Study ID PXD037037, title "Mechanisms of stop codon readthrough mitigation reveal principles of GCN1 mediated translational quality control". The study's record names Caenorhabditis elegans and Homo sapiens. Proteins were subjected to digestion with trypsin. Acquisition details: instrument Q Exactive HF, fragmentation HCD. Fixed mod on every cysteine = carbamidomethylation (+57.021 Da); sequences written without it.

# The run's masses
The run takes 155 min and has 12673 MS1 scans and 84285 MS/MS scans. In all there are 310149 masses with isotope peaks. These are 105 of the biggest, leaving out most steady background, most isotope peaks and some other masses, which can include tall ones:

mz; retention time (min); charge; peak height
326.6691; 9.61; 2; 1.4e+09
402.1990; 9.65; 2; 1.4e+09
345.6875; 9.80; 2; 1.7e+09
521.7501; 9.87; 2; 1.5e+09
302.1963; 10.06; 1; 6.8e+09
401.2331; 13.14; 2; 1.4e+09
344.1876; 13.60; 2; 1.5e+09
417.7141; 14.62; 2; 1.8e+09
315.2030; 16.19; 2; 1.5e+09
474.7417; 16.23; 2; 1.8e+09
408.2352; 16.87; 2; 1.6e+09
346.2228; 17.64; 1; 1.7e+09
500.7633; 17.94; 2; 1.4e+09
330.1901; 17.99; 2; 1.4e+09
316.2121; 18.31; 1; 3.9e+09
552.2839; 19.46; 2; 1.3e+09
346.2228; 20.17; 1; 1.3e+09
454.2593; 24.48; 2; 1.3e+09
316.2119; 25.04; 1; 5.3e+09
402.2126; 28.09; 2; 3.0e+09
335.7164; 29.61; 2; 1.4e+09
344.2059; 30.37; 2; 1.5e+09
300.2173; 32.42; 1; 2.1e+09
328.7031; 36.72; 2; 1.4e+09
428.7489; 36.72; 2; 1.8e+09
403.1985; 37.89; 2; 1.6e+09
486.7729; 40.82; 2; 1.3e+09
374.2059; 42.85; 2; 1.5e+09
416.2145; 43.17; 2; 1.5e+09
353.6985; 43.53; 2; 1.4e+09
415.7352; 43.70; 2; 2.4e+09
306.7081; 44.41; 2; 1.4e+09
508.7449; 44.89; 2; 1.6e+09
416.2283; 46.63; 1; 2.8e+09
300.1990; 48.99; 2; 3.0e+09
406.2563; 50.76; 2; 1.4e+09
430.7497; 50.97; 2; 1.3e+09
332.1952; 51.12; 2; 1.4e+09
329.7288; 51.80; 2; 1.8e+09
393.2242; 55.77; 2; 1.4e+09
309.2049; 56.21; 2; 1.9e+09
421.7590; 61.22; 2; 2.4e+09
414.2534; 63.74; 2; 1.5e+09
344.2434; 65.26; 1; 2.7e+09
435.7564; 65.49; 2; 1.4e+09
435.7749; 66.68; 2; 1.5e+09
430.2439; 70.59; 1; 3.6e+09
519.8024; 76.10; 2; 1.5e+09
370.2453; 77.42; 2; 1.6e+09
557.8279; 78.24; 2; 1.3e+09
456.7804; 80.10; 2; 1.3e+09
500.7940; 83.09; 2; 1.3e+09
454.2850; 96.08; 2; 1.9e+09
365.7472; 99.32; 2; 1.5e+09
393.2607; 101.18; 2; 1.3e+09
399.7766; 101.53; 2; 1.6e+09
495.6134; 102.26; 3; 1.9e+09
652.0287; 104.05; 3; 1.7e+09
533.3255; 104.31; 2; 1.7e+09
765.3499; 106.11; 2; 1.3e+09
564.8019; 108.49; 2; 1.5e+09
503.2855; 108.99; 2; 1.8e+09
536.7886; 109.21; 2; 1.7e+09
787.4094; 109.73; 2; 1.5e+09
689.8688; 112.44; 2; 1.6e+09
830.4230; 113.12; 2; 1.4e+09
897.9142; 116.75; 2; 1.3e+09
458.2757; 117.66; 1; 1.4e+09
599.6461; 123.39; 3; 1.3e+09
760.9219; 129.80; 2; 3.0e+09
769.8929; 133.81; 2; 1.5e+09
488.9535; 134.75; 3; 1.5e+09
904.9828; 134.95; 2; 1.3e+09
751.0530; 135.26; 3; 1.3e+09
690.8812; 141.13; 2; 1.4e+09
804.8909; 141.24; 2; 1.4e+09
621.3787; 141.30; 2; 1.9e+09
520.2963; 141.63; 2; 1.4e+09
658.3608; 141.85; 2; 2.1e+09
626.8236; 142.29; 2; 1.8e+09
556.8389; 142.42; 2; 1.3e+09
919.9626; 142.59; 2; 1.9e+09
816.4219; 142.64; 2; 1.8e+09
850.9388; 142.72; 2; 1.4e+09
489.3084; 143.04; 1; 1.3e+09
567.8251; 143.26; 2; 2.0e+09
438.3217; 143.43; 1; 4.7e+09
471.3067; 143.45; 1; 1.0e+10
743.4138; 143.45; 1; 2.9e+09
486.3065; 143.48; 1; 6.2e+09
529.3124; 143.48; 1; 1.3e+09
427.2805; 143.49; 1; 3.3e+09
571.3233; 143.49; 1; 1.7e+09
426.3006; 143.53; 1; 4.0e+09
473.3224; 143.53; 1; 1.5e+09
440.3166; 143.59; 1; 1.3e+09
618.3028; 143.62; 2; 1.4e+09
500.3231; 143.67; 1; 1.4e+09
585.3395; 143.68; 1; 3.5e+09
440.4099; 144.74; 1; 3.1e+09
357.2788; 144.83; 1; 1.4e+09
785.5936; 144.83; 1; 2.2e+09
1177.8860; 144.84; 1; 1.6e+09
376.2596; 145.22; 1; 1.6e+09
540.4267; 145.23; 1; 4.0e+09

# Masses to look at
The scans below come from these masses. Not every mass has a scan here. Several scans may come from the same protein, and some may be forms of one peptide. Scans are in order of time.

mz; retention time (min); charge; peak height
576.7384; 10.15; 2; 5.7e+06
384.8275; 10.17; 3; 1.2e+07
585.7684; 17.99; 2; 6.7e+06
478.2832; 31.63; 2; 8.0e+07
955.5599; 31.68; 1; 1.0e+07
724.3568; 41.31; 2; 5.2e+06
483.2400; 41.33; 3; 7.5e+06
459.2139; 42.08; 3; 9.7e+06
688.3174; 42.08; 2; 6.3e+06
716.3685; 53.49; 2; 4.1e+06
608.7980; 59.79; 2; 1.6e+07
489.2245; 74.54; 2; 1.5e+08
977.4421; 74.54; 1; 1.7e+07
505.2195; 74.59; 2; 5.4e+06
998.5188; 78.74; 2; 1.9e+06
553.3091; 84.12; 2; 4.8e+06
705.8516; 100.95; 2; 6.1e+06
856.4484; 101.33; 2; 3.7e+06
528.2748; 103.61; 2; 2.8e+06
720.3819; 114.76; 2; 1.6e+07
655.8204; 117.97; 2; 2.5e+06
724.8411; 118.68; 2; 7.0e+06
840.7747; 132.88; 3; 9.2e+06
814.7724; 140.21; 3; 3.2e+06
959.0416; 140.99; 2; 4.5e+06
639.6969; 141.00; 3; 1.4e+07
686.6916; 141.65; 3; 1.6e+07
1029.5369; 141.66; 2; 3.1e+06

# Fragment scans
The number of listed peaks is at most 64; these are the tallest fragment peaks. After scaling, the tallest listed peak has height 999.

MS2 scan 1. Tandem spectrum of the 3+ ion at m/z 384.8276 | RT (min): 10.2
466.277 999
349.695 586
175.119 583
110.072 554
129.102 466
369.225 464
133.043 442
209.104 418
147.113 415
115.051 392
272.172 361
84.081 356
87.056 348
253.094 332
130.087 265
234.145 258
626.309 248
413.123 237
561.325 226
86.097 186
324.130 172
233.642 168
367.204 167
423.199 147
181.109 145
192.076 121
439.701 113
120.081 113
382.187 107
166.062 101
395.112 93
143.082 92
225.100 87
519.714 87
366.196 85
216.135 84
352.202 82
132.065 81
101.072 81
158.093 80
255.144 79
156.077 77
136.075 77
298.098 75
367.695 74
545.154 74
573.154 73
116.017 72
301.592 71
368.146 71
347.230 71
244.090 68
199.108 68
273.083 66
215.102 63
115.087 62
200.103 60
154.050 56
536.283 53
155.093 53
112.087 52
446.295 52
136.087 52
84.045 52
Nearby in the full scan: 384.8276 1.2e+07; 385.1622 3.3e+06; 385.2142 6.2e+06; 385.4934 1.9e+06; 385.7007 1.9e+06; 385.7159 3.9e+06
Rank 1: GGCDHCPPPR
P(correct): 99%
Also possible: none in contention
From: Nematode cuticle collagen N-terminal domain-containing protein (col-181, Q23150)
What each peak is:
  87.06 a2
  110.07 immonium H
  112.09 immonium R-17
  115.05 b2
  133.04 immonium C(cam)
  158.09 y1-17
  175.12 y1
  233.64 y4(2+)
  255.14 y2-17
  272.17 y2
  352.20 y3-17
  369.23 y3
  382.19 y6(2+)
  413.12 internal-CDH
  439.70 y7(2+)
  466.28 y4
  519.71 y8(2+)
  573.15 internal-CDHC
  626.31 y5
Probable co-eluting peptide: AHDVLSK/2 at m/z 385.21, with y1 147.11, b2 209.10, y2 234.15, b3 324.13, y3 347.23, b4 423.20, y4 446.30, b5 536.28, y5 561.33

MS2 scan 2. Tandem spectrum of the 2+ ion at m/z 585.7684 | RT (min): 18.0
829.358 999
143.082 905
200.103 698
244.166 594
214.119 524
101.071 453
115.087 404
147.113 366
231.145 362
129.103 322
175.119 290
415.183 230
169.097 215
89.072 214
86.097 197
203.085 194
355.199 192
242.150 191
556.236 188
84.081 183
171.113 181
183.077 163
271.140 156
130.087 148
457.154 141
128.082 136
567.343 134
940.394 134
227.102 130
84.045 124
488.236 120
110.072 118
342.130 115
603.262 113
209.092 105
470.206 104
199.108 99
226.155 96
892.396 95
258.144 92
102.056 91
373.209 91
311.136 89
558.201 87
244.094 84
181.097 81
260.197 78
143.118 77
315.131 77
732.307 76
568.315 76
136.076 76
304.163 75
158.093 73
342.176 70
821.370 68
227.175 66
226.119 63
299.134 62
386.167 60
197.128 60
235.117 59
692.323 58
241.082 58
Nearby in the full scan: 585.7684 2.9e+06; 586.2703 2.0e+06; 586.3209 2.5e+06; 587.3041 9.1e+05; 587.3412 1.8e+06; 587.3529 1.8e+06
Rank 1: AAAQPEDDEPK
P(correct): 99%
Also possible: none in contention
From: Probable elongation factor 1-gamma (eef-1G, P54412)
What each peak is:
  84.05 immonium E-18
  84.08 immonium K-17
  101.07 immonium Q
  102.06 immonium E
  115.09 a2
  129.10 y1-18
  130.09 y1-17
  143.08 b2
  147.11 y1
  199.11 internal-PE-28
  200.10 internal-AQ
  209.09 internal-PE-18
  214.12 b3
  226.12 internal-QP
  226.16 y2-18
  227.10 internal-PE
  244.17 y2
  271.14 internal-AAQ
  342.13 internal-PED
  342.18 b4
  355.20 y3-18
  373.21 y3
  415.18 y7(2+)
  457.15 internal-PEDD
  470.21 y8-18(2+)
  488.24 y4
  603.26 y5
  732.31 y6
  829.36 y7
  940.39 y8-17

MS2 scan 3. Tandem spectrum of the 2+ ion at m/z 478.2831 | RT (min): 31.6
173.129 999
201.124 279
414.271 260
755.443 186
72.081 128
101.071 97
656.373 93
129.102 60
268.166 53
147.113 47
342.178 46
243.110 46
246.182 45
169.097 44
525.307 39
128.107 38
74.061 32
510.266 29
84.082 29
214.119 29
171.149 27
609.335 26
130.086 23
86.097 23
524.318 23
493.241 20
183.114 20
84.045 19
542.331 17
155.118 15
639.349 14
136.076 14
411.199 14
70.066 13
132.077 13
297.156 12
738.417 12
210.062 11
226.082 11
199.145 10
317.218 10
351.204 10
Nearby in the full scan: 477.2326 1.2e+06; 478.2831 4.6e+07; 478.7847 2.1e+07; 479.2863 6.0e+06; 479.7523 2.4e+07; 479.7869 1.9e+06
Rank 1: TVVNQPAVK
P(correct): 99%
Also possible: none in contention
From: Probable elongation factor 1-gamma (eef-1G, P54412)
What each peak is:
  70.07 immonium P
  72.08 immonium V
  74.06 a1
  84.05 immonium Q-17
  84.08 immonium K-17
  101.07 immonium Q
  129.10 y1-18
  130.09 y1-17
  147.11 y1
  169.10 internal-PA
  171.15 internal-VV-28
  173.13 a2
  183.11 b2-18
  199.15 internal-VV
  201.12 b2
  214.12 internal-VN
  243.11 internal-NQ
  246.18 y2
  268.17 internal-PAV
  297.16 internal-QPA
  317.22 y3
  342.18 internal-VNQ
  411.20 internal-NQPA
  414.27 y4
  525.31 y5-17
  542.33 y5
  639.35 b6
  656.37 y6
  738.42 y7-17
  755.44 y7

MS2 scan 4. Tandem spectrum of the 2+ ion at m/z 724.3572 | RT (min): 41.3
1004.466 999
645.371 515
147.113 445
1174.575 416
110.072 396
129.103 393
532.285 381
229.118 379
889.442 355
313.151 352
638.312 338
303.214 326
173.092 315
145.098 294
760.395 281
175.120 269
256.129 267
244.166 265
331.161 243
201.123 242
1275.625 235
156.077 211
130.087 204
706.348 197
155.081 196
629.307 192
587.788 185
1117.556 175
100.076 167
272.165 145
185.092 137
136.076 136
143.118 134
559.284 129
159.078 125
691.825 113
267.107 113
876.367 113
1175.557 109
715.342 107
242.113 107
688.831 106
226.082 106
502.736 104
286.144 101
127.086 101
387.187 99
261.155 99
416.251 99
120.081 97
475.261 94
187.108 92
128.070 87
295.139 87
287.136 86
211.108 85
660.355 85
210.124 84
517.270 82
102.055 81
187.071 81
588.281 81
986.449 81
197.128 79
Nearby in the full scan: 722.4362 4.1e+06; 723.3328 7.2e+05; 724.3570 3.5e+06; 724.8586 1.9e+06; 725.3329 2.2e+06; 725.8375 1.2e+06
Rank 1: ATTGIDEDLGGDRK
P(correct): 99%
Also possible: none in contention
From: Protein-tyrosine-phosphatase (CELE_Y69A2AR.19, Q95XJ2)
What each peak is:
  102.06 immonium E
  129.10 y1-18
  130.09 y1-17
  145.10 a2
  147.11 y1
  155.08 b2-18
  159.08 internal-TG
  173.09 b2
  201.12 internal-ID-28
  229.12 internal-ID
  256.13 b3-18
  303.21 y2
  313.15 b4-18
  331.16 b4
  387.19 internal-TGID
  475.26 y4
  502.74 y9(2+)
  532.29 y5
  559.28 y10(2+)
  587.79 y11(2+)
  629.31 y12-18(2+)
  638.31 y12(2+)
  645.37 y6
  688.83 y13(2+)
  715.34 parent-18(2+)
  760.40 y7
  889.44 y8
  986.45 y9-18
  1004.47 y9
  1117.56 y10
  1174.58 y11
  1275.63 y12

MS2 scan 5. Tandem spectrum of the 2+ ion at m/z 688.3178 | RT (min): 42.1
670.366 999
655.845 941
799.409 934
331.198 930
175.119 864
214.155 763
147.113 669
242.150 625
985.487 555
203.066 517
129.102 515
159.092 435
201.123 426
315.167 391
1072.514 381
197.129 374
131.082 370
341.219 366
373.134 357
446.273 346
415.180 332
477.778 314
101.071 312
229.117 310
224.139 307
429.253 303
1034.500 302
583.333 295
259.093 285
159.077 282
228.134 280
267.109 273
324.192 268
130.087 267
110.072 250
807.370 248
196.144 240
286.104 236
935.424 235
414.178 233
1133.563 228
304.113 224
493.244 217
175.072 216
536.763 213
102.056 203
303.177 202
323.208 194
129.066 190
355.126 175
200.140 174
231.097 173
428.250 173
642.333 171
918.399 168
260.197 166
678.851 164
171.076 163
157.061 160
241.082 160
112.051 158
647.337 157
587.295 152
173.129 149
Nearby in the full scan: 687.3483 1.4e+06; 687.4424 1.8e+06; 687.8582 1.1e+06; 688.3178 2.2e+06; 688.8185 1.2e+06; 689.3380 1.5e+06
Rank 1: SDTSWESHSAIR
P(correct): 99%
Also possible: none in contention
From: Protein-tyrosine-phosphatase (CELE_Y69A2AR.19, Q95XJ2)
What each peak is:
  102.06 immonium E
  110.07 immonium H
  159.09 immonium W
  175.07 a2
  175.12 y1
  203.07 b2
  286.10 b3-18
  304.11 b3
  373.13 b4-18
  429.25 y4-17
  446.27 y4
  493.24 y8(2+)
  536.76 y9(2+)
  583.33 y5
  587.30 y10(2+)
  670.37 y6
  799.41 y7
  985.49 y8
  1072.51 y9

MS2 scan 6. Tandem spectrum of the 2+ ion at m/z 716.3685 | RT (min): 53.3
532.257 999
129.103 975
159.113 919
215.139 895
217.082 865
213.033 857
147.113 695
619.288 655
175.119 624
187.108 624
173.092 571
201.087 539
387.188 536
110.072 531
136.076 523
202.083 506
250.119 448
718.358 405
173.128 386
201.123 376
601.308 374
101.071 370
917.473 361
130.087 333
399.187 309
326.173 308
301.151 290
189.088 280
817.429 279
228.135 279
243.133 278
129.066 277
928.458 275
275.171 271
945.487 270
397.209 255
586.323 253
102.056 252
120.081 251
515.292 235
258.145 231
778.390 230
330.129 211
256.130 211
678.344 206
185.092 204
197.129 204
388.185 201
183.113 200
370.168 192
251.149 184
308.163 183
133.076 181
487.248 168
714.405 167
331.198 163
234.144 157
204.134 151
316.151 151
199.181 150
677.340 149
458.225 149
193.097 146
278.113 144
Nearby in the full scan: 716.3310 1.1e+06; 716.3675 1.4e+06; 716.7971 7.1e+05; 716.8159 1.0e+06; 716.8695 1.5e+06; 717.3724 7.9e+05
Rank 1: SVSNVQVVSPCQK
P(correct): 99%
Also possible: none in contention
From: Phosphoethanolamine N-methyltransferase 2 (pmt-2, Q22993)
What each peak is:
  101.07 immonium Q
  129.10 y1-18
  130.09 y1-17
  147.11 y1
  159.11 a2
  187.11 b2
  256.13 b3-18
  258.15 y2-17
  275.17 y2
  301.15 internal-VSN
  388.19 b4
  487.25 b5
  532.26 y4
  619.29 y5
  718.36 y6
  817.43 y7
  928.46 y8-17
  945.49 y8

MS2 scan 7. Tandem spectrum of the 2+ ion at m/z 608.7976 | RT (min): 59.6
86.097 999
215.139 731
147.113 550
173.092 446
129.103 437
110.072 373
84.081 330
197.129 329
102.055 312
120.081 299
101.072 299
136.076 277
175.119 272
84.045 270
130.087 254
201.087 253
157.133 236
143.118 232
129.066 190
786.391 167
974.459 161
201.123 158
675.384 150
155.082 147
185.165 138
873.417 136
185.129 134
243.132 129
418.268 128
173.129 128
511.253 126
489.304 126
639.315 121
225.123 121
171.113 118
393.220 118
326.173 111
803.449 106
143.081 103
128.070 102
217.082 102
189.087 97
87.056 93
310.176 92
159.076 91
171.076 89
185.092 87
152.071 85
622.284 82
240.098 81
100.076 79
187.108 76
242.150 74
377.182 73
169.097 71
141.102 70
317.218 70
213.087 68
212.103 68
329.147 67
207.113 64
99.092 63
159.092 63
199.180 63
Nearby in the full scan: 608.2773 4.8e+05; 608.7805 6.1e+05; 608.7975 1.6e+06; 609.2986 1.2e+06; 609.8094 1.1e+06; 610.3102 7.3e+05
Rank 1: EITSFQNSYK
P(correct): 99%
Also possible: none in contention
From: Protein-tyrosine-phosphatase (CELE_Y69A2AR.19, Q95XJ2)
What each peak is:
  84.05 immonium E-18
  84.08 immonium K-17
  86.10 immonium L/I
  87.06 immonium N
  101.07 immonium Q
  102.06 a1
  120.08 immonium F
  129.10 y1-18
  130.09 y1-17
  136.08 immonium Y
  147.11 y1
  215.14 a2
  225.12 b2-18
  243.13 b2
  310.18 y2
  326.17 b3-18
  511.25 y4
  622.28 y5-17
  639.32 y5
  786.39 y6
  873.42 y7
  974.46 y8

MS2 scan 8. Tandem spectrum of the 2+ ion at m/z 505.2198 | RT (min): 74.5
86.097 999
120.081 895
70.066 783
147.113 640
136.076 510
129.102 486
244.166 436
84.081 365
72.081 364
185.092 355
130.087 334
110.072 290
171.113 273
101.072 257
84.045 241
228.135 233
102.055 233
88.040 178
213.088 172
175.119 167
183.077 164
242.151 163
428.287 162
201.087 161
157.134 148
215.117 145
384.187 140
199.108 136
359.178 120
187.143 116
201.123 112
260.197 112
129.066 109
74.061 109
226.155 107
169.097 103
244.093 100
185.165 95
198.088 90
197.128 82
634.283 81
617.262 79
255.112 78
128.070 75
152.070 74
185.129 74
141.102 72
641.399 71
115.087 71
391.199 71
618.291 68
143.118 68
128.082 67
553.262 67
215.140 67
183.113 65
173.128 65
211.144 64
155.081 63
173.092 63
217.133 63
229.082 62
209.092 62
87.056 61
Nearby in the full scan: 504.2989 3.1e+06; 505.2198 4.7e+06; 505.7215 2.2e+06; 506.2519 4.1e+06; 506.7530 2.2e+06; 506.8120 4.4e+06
Rank 1: DP[+15.9949]FQDM[+15.9949]PK
P(correct): 70%
Also possible: none in contention
From: Probable elongation factor 1-gamma (eef-1G, P54412), if the peptide is right
What each peak is:
  70.07 immonium P
  84.05 immonium Q-17
  84.08 immonium K-17
  88.04 a1
  101.07 immonium Q
  120.08 immonium F
  129.10 y1-18
  130.09 y1-17
  147.11 y1
  201.09 a2
  226.16 y2-18
  229.08 b2
  244.17 y2
  391.20 y3
  617.26 y5-17
  634.28 y5

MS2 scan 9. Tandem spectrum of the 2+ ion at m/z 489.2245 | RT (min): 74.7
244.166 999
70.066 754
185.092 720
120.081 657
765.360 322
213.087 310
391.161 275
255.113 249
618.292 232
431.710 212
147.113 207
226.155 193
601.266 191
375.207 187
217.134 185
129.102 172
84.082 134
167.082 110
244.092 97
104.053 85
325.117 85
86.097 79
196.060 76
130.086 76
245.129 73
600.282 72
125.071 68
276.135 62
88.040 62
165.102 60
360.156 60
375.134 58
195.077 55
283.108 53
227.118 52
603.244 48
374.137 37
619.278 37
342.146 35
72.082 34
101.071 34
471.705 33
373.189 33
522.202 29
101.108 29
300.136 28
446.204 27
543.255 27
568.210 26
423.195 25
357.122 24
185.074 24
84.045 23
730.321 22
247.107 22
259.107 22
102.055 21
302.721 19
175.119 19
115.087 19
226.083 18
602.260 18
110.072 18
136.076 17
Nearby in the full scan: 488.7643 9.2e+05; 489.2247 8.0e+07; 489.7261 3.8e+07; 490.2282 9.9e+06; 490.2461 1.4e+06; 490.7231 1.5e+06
Rank 1: DPFQDMPK
P(correct): 99%
Also possible: none in contention
From: Probable elongation factor 1-gamma (eef-1G, P54412)
What each peak is:
  70.07 immonium P
  84.05 immonium Q-17
  84.08 immonium K-17
  88.04 a1
  101.07 immonium Q
  101.11 immonium K
  104.05 immonium M
  120.08 immonium F
  129.10 y1-18
  130.09 y1-17
  147.11 y1
  185.09 a2
  195.08 b2-18
  213.09 b2
  217.13 internal-PF-28
  226.16 y2-18
  244.09 internal-QD
  244.17 y2
  245.13 internal-PF
  276.14 internal-FQ
  342.15 b3-18
  360.16 b3
  373.19 internal-PFQ
  375.13 internal-QDM
  375.21 y3
  391.16 internal-FQD
  423.20 y7-17(2+)
  431.71 y7(2+)
  522.20 internal-FQDM
  600.28 y5-18
  601.27 y5-17
  603.24 b5
  618.29 y5
  765.36 y6

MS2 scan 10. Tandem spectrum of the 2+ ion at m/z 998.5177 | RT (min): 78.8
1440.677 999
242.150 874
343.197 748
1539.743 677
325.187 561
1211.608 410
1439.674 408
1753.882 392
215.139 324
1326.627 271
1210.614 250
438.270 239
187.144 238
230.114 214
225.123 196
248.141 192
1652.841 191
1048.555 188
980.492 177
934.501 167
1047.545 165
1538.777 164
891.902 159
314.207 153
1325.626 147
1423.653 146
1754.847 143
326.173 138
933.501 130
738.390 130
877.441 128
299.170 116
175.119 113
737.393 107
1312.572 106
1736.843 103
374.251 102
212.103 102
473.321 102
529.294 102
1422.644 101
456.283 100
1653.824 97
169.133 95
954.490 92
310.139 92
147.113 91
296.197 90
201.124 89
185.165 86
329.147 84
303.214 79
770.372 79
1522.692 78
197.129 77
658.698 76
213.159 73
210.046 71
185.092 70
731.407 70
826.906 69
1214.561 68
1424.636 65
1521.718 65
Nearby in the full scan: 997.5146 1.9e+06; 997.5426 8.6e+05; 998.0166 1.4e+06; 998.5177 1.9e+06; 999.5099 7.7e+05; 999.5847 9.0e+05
Rank 1: no confident match

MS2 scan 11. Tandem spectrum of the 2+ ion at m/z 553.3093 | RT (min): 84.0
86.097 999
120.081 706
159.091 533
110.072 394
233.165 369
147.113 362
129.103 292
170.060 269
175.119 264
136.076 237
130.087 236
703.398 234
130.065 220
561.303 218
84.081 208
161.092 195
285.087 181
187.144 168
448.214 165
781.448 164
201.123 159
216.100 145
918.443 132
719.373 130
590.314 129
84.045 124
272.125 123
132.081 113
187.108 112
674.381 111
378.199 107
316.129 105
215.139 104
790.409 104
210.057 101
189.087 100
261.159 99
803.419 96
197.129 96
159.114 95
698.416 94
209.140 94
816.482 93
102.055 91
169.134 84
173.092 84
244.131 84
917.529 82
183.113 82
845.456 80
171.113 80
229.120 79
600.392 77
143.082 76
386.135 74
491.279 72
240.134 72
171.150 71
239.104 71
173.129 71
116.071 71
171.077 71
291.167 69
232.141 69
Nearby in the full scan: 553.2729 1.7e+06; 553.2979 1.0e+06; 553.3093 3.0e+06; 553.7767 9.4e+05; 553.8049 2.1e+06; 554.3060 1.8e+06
Rank 1: TSTILNSLEK
P(correct): 99%
Also possible: none in contention
From: Protein-tyrosine-phosphatase (CELE_Y69A2AR.19, Q95XJ2)
What each peak is:
  84.05 immonium E-18
  84.08 immonium K-17
  86.10 immonium L/I
  102.06 immonium E
  129.10 y1-18
  130.09 y1-17
  147.11 y1
  161.09 a2
  171.08 b2-18
  189.09 b2
  272.13 b3-18
  590.31 y5
  703.40 y6
  816.48 y7
  917.53 y8

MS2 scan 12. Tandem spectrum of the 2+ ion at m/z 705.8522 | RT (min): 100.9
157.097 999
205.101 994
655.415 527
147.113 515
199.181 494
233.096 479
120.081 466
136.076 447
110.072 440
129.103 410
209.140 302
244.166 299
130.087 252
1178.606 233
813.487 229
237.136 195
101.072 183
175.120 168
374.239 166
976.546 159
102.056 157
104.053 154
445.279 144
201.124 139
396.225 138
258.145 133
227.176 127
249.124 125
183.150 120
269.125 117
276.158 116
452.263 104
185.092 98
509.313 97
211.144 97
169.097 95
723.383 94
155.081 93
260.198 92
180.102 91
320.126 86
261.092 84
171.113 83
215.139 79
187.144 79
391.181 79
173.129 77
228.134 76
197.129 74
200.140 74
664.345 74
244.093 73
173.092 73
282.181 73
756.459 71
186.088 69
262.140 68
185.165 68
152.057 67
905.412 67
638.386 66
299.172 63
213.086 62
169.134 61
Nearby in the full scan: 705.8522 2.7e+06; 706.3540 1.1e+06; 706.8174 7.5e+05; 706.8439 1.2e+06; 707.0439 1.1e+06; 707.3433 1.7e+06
Rank 1: TMSDYGTPLANLK
P(correct): 99%
Also possible: none in contention
From: Protein-tyrosine-phosphatase (CELE_Y69A2AR.19, Q95XJ2)
What each peak is:
  104.05 immonium M
  129.10 y1-18
  130.09 y1-17
  136.08 immonium Y
  147.11 y1
  205.10 a2
  233.10 b2
  260.20 y2
  282.18 internal-PLA
  299.17 internal-LAN
  320.13 b3
  374.24 y3
  396.23 internal-PLAN
  445.28 y4
  509.31 internal-PLANL
  638.39 y6-17
  655.42 y6
  756.46 y7
  813.49 y8
  976.55 y9
  1178.61 y11

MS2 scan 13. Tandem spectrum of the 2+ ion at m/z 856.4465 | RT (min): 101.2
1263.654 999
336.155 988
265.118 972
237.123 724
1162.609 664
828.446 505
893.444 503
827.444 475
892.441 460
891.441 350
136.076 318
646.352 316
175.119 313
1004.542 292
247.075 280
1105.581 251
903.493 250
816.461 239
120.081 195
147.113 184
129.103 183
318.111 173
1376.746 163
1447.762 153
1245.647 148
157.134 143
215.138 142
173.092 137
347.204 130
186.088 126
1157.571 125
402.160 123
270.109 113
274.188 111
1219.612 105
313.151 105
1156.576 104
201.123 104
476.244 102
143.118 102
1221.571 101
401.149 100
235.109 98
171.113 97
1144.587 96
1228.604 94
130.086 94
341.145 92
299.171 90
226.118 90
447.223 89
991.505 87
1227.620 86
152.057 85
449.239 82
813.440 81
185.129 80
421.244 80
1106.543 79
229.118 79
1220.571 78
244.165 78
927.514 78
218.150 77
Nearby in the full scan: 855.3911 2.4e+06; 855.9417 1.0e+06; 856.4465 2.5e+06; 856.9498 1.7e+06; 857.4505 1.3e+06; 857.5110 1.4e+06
Rank 1: TYAITGTTSGIGIETAR
P(correct): 99%
Also possible: none in contention
From: DeHydrogenases, Short chain (CELE_F32A5.8, Q95QH4)
What each peak is:
  136.08 immonium Y
  143.12 internal-GI-28
  157.13 internal-AI-28
  171.11 internal-GI
  173.09 internal-TA
  175.12 y1
  185.13 internal-AI
  215.14 internal-IT
  235.11 internal-YA
  237.12 a2
  265.12 b2
  336.16 b3
  347.20 y3
  421.24 a4
  449.24 b4
  476.24 y4
  646.35 y6
  816.46 y8
  903.49 y9
  1004.54 y10
  1105.58 y11
  1144.59 y12-18
  1162.61 y12
  1245.65 y13-18
  1263.65 y13
  1376.75 y14
  1447.76 y15

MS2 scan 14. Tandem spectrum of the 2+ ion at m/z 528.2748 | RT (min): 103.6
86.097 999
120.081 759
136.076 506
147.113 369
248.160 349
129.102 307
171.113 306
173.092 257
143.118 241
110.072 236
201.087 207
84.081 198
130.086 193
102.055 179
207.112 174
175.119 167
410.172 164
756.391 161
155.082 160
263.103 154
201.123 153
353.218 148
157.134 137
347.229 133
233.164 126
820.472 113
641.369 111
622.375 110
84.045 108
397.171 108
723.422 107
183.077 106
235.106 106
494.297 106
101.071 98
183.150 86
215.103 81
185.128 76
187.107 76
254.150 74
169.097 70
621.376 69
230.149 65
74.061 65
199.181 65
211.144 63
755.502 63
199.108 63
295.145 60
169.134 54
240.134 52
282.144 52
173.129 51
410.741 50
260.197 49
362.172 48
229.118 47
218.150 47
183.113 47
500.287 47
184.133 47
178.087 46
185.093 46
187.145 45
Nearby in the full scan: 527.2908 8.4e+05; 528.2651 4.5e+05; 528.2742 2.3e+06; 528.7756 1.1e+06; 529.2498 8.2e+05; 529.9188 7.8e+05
Rank 1: EAVDFFVTK
P(correct): 99%
Also possible: none in contention
From: Egalitarian protein homolog (egal-1, Q17902)
What each peak is:
  74.06 immonium T
  84.05 immonium E-18
  84.08 immonium K-17
  102.06 a1
  120.08 immonium F
  129.10 y1-18
  130.09 y1-17
  147.11 y1
  173.09 a2
  183.08 b2-18
  201.09 b2
  230.15 y2-18
  248.16 y2
  282.14 b3-18
  347.23 y3
  362.17 internal-VDF
  397.17 b4-18
  410.17 internal-DFF
  494.30 y4
  641.37 y5
  756.39 y6

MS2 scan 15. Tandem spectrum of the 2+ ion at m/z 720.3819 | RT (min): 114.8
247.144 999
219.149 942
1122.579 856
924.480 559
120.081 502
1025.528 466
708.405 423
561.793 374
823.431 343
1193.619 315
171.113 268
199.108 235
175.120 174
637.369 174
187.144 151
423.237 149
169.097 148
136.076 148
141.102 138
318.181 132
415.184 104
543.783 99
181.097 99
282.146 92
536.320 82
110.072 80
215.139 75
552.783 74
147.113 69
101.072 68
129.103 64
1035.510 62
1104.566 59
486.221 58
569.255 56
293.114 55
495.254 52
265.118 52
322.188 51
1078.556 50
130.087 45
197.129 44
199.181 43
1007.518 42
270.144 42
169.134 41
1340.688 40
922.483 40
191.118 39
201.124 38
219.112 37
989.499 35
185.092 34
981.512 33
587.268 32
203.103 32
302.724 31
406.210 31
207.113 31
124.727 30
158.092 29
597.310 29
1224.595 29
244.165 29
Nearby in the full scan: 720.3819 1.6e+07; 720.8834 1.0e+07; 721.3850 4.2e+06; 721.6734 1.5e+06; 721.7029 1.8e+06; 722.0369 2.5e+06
Rank 1: VFAPTTDATITFR
P(correct): 99%
Also possible: none in contention
From: Phosphoethanolamine N-methyltransferase 2 (pmt-2, Q22993)
What each peak is:
  120.08 immonium F
  141.10 internal-AP-28
  158.09 y1-17
  169.10 internal-AP
  171.11 internal-PT-28
  175.12 y1
  181.10 internal-PT-18
  185.09 internal-TT-18
  187.14 internal-TI-28
  191.12 internal-FA-28
  197.13 internal-TI-18
  199.11 internal-PT
  203.10 internal-TT
  215.14 internal-TI
  219.11 internal-FA
  219.15 a2
  247.14 b2
  270.14 internal-APT
  318.18 b3
  322.19 y2
  406.21 y3-17
  415.18 internal-PTTD
  423.24 y3
  486.22 internal-PTTDA
  536.32 y4
  552.78 y10-18(2+)
  561.79 y10(2+)
  587.27 internal-PTTDAT
  597.31 y11(2+)
  637.37 y5
  708.41 y6
  823.43 y7
  924.48 y8
  1007.52 y9-18
  1025.53 y9
  1104.57 y10-18
  1122.58 y10
  1193.62 y11
  1340.69 y12

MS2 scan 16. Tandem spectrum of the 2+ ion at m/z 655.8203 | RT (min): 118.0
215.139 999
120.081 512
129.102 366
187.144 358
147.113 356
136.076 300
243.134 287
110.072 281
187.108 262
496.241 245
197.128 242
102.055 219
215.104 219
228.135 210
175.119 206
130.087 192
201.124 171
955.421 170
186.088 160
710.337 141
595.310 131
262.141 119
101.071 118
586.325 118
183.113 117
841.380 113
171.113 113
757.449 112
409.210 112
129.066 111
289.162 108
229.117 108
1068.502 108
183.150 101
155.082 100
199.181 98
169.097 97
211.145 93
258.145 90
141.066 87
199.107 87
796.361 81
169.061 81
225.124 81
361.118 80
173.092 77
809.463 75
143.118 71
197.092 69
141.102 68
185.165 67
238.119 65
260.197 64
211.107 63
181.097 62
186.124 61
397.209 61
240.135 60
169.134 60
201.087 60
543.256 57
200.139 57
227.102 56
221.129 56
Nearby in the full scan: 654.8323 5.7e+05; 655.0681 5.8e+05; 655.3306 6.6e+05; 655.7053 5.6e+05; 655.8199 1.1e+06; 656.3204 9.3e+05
Rank 1: EIINMDVSFDK
P(correct): 99%
Also possible: none in contention
From: Protein-tyrosine-phosphatase (CELE_Y69A2AR.19, Q95XJ2)
What each peak is:
  102.06 a1
  120.08 immonium F
  129.10 y1-18
  130.09 y1-17
  147.11 y1
  215.14 a2
  225.12 b2-18
  243.13 b2
  262.14 y2
  361.12 internal-NMD
  409.21 y3
  496.24 y4
  595.31 y5
  710.34 y6
  841.38 y7
  955.42 y8
  1068.50 y9

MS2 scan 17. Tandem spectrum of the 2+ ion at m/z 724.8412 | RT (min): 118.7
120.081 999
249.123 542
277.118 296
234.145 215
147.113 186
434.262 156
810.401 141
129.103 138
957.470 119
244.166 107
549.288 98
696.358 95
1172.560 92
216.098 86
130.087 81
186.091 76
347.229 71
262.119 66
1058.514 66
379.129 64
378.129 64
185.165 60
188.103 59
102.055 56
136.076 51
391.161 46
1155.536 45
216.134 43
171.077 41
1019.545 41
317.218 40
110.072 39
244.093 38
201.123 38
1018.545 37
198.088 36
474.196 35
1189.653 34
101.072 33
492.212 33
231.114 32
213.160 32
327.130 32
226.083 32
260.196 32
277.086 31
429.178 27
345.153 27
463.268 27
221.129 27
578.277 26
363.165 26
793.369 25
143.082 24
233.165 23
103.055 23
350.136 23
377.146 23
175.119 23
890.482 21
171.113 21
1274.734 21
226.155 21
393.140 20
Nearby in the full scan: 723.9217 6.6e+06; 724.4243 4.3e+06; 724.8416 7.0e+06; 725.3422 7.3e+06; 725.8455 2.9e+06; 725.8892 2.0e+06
Rank 1: FENTFNFDSLSK
P(correct): 99%
Also possible: none in contention
From: Protein-tyrosine-phosphatase (CELE_Y69A2AR.19, Q95XJ2)
What each peak is:
  102.06 immonium E
  120.08 immonium F
  129.10 y1-18
  130.09 y1-17
  147.11 y1
  188.10 internal-NT-28
  198.09 internal-NT-18
  201.12 internal-SL
  216.10 internal-NT
  216.13 y2-18
  226.08 internal-EN-18
  234.15 y2
  244.09 internal-EN
  249.12 a2
  262.12 internal-FN
  277.12 b2
  347.23 y3
  350.14 internal-FDS
  363.17 a3
  377.15 internal-NFD
  391.16 b3
  434.26 y4
  474.20 b4-18
  492.21 b4
  549.29 y5
  696.36 y6
  793.37 y7-17
  810.40 y7
  957.47 y8
  1058.51 y9
  1155.54 y10-17
  1172.56 y10

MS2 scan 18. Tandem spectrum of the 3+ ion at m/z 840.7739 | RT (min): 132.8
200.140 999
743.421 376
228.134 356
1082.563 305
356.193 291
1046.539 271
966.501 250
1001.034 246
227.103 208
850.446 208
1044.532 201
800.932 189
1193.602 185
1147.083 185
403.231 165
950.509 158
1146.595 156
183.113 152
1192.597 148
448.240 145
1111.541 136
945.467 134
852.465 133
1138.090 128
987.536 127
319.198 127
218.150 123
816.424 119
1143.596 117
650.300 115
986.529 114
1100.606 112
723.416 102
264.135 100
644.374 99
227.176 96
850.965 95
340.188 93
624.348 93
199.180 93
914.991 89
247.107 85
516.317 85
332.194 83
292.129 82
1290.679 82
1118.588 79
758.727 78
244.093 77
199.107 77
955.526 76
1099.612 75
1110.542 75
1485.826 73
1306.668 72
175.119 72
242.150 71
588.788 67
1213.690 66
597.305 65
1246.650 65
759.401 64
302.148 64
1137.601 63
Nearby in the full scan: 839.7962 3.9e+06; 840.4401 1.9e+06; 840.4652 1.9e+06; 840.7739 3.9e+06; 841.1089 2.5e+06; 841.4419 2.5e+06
Rank 1: NIQYTAEVN[+0.9840]GRLIPVSISDETAK as its M+1 isotope
P(correct): 90%
Also possible: none in contention
From: Translocon-associated protein subunit delta (trap-4, Q9U238)
What each peak is:
  199.18 internal-LI-28
  200.14 a2
  218.15 y2
  227.18 internal-LI
  228.13 b2
  242.15 internal-IQ
  264.14 internal-QY-28
  292.13 internal-QY
  319.20 y3
  356.19 b3
  448.24 y4
  650.30 y6
  743.42 y14(2+)
  800.93 y15(2+)
  914.99 y17(2+)
  950.51 y18(2+)
  1001.03 y19(2+)
  1046.54 y10
  1082.56 y20(2+)
  1137.60 y21-18(2+)
  1138.09 y21-17(2+)
  1146.60 y21(2+)
  1485.83 y14

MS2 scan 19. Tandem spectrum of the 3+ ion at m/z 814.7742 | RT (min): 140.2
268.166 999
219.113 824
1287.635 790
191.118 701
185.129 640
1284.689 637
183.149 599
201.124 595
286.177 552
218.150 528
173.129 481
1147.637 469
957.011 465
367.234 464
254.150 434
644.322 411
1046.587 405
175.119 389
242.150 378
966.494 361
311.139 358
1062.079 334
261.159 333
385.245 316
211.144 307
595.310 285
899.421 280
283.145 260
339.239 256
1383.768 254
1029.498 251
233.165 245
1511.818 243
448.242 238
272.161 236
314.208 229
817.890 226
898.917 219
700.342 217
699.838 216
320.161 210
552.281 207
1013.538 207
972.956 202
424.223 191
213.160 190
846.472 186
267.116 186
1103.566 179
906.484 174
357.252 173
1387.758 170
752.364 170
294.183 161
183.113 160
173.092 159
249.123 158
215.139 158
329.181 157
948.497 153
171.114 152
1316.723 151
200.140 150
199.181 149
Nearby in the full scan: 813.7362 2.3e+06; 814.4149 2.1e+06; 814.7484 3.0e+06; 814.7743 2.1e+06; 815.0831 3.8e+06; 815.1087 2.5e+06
Rank 1: AFTPLTSNVQVHTSLEQLSTIR
P(correct): 99%
Also possible: none in contention
From: Phosphoethanolamine N-methyltransferase 2 (pmt-2, Q22993)
What each peak is:
  175.12 y1
  191.12 a2
  219.11 b2
  320.16 b3
  329.18 internal-QLS
  846.47 y7
  906.48 y16(2+)
  948.50 y17-17(2+)
  957.01 y17(2+)
  1046.59 y9
  1062.08 y19(2+)
  1147.64 y10
  1284.69 y11
  1383.77 y12
  1511.82 y13

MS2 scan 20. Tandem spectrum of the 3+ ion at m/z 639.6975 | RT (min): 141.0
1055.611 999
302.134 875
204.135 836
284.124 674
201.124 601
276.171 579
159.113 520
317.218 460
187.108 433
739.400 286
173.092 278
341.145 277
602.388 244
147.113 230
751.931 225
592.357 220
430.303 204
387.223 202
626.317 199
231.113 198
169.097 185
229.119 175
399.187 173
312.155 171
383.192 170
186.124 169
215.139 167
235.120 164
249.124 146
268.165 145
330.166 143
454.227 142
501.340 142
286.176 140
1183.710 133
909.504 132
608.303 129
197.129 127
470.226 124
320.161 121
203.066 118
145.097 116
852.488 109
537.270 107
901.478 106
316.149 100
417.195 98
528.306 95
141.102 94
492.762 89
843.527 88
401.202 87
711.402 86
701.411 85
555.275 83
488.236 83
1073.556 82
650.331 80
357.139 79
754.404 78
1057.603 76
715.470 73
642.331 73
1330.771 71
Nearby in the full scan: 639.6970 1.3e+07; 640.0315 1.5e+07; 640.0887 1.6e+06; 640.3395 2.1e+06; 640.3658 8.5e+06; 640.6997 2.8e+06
Rank 1: VSDITAFKPDQITALIGK
P(correct): 99%
Also possible: none in contention
From: Protein-tyrosine-phosphatase (CELE_Y69A2AR.19, Q95XJ2)
What each peak is:
  145.10 internal-TA-28
  147.11 y1
  159.11 y3(2+)
  169.10 b2-18
  173.09 internal-TA
  186.12 y2-18
  187.11 b2
  197.13 internal-IT-18
  201.12 internal-DI-28
  203.07 internal-SD
  204.14 y2
  215.14 internal-IT
  229.12 internal-DI
  268.17 internal-ITA-18
  276.17 internal-FK
  284.12 b3-18
  286.18 internal-ITA
  302.13 b3
  312.16 internal-DIT-18
  316.15 internal-SDI
  317.22 y3
  320.16 internal-TAF
  330.17 internal-DIT
  341.15 internal-PDQ
  401.20 internal-DITA
  417.20 internal-SDIT
  430.30 y4
  454.23 internal-PDQI
  501.34 y5
  528.31 y10(2+)
  555.28 internal-PDQIT
  592.36 y11(2+)
  602.39 y6
  626.32 internal-PDQITA
  701.41 y13(2+)
  715.47 y7
  751.93 y14(2+)
  843.53 y8
  909.50 y17(2+)
  1055.61 y10
  1183.71 y11
  1330.77 y12

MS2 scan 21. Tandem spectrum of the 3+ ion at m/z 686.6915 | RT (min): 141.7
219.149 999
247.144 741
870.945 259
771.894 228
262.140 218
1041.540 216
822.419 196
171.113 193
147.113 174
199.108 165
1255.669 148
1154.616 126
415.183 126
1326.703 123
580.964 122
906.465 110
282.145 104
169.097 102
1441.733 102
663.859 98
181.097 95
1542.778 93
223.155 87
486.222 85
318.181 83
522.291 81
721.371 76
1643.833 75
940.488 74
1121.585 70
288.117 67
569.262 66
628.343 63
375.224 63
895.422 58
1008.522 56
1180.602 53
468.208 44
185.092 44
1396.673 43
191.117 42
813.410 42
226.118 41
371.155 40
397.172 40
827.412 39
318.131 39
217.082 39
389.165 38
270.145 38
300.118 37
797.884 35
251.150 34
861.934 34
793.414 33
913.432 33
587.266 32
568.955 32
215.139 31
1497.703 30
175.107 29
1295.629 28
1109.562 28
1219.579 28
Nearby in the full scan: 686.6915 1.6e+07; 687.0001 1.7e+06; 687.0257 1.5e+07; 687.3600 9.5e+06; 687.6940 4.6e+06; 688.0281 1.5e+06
Relative to scan 15, this peptide measures about 618.30 Da heavier. The peaks in common include scan 15's b2 and b3. Shifted by that mass: that scan's y1 to 793.41 (y6 here), y2 to 940.49 (y7 here), y3 to 1041.54 (y8 here), y4 to 1154.62 (y9 here), y5 to 1255.67 (y10 here).
Rank 1: VFAPTTDATITFRDFLDK
P(correct): 99%
Also possible: none in contention
From: Phosphoethanolamine N-methyltransferase 2 (pmt-2, Q22993)
What each peak is:
  147.11 y1
  169.10 internal-AP
  171.11 internal-PT-28
  181.10 internal-PT-18
  199.11 internal-PT
  215.14 internal-TI
  217.08 internal-TD
  219.15 a2
  247.14 b2
  262.14 y2
  270.15 internal-APT
  288.12 internal-TDA
  300.12 internal-TTD-18
  318.13 internal-TTD
  318.18 b3
  375.22 y3
  389.17 internal-TTDA
  415.18 internal-PTTD
  486.22 internal-PTTDA
  522.29 y4
  580.96 y15(3+)
  587.27 internal-PTTDAT
  628.34 y10(2+)
  663.86 y11(2+)
  721.37 y12(2+)
  771.89 y13(2+)
  793.41 y6
  813.41 y14-18(2+)
  822.42 y14(2+)
  861.93 y15-18(2+)
  870.95 y15(2+)
  906.47 y16(2+)
  940.49 y7
  1041.54 y8
  1154.62 y9
  1255.67 y10
  1326.70 y11
  1441.73 y12
  1542.78 y13
  1643.83 y14

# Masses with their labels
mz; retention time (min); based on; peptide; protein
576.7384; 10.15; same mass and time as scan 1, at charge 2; GGCDHCPPPR; col-181
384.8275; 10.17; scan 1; GGCDHCPPPR; col-181
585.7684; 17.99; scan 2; AAAQPEDDEPK; eef-1G
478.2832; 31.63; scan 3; TVVNQPAVK; eef-1G
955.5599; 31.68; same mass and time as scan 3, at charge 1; TVVNQPAVK; eef-1G
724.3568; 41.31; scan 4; ATTGIDEDLGGDRK; Protein-tyrosine-phosphatase (Q95XJ2)
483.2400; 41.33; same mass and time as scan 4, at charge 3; ATTGIDEDLGGDRK; Protein-tyrosine-phosphatase (Q95XJ2)
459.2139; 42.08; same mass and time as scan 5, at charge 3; SDTSWESHSAIR; Protein-tyrosine-phosphatase (Q95XJ2)
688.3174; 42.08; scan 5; SDTSWESHSAIR; Protein-tyrosine-phosphatase (Q95XJ2)
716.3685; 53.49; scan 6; SVSNVQVVSPCQK; pmt-2
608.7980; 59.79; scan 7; EITSFQNSYK; Protein-tyrosine-phosphatase (Q95XJ2)
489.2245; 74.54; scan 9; DPFQDMPK; eef-1G
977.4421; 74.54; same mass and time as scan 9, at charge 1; DPFQDMPK; eef-1G
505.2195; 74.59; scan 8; DP[+15.9949]FQDM[+15.9949]PK (uncertain); eef-1G, if the peptide is right
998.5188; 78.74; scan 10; no label; -
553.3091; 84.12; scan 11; TSTILNSLEK; Protein-tyrosine-phosphatase (Q95XJ2)
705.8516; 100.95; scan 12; TMSDYGTPLANLK; Protein-tyrosine-phosphatase (Q95XJ2)
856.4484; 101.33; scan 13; TYAITGTTSGIGIETAR; DeHydrogenases, Short chain (Q95QH4)
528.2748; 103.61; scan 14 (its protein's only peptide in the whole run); EAVDFFVTK; egal-1 (rests on one peptide)
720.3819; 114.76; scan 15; VFAPTTDATITFR; pmt-2
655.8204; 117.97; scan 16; EIINMDVSFDK; Protein-tyrosine-phosphatase (Q95XJ2)
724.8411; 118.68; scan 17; FENTFNFDSLSK; Protein-tyrosine-phosphatase (Q95XJ2)
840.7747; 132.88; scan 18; NIQYTAEVN[+0.9840]GRLIPVSISDETAK as its M+1 isotope; trap-4
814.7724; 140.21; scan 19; AFTPLTSNVQVHTSLEQLSTIR; pmt-2
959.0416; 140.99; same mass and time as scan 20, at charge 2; VSDITAFKPDQITALIGK; Protein-tyrosine-phosphatase (Q95XJ2)
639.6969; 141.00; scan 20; VSDITAFKPDQITALIGK; Protein-tyrosine-phosphatase (Q95XJ2)
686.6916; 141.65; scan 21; VFAPTTDATITFRDFLDK; pmt-2
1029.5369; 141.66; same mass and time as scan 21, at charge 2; VFAPTTDATITFRDFLDK; pmt-2

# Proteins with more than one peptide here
- Scans 2, 3 and 9: 3 peptides of Probable elongation factor 1-gamma (eef-1G, P54412). These scans cover residues 171-179, 225-235 and 241-248 of its 398 residues. Scan 8 may belong here too.
- Scans 4, 5, 7, 11, 12, 16, 17 and 20: 8 peptides of Protein-tyrosine-phosphatase (CELE_Y69A2AR.19, Q95XJ2). These scans cover residues 215-232, 285-296, 315-326, 343-353, 562-581, 824-836 and 1312-1325 of its 1338 residues.
- Scans 6, 15, 19 and 21: 4 peptides of Phosphoethanolamine N-methyltransferase 2 (pmt-2, Q22993). These scans cover residues 22-34, 42-63 and 167-184 of its 437 residues.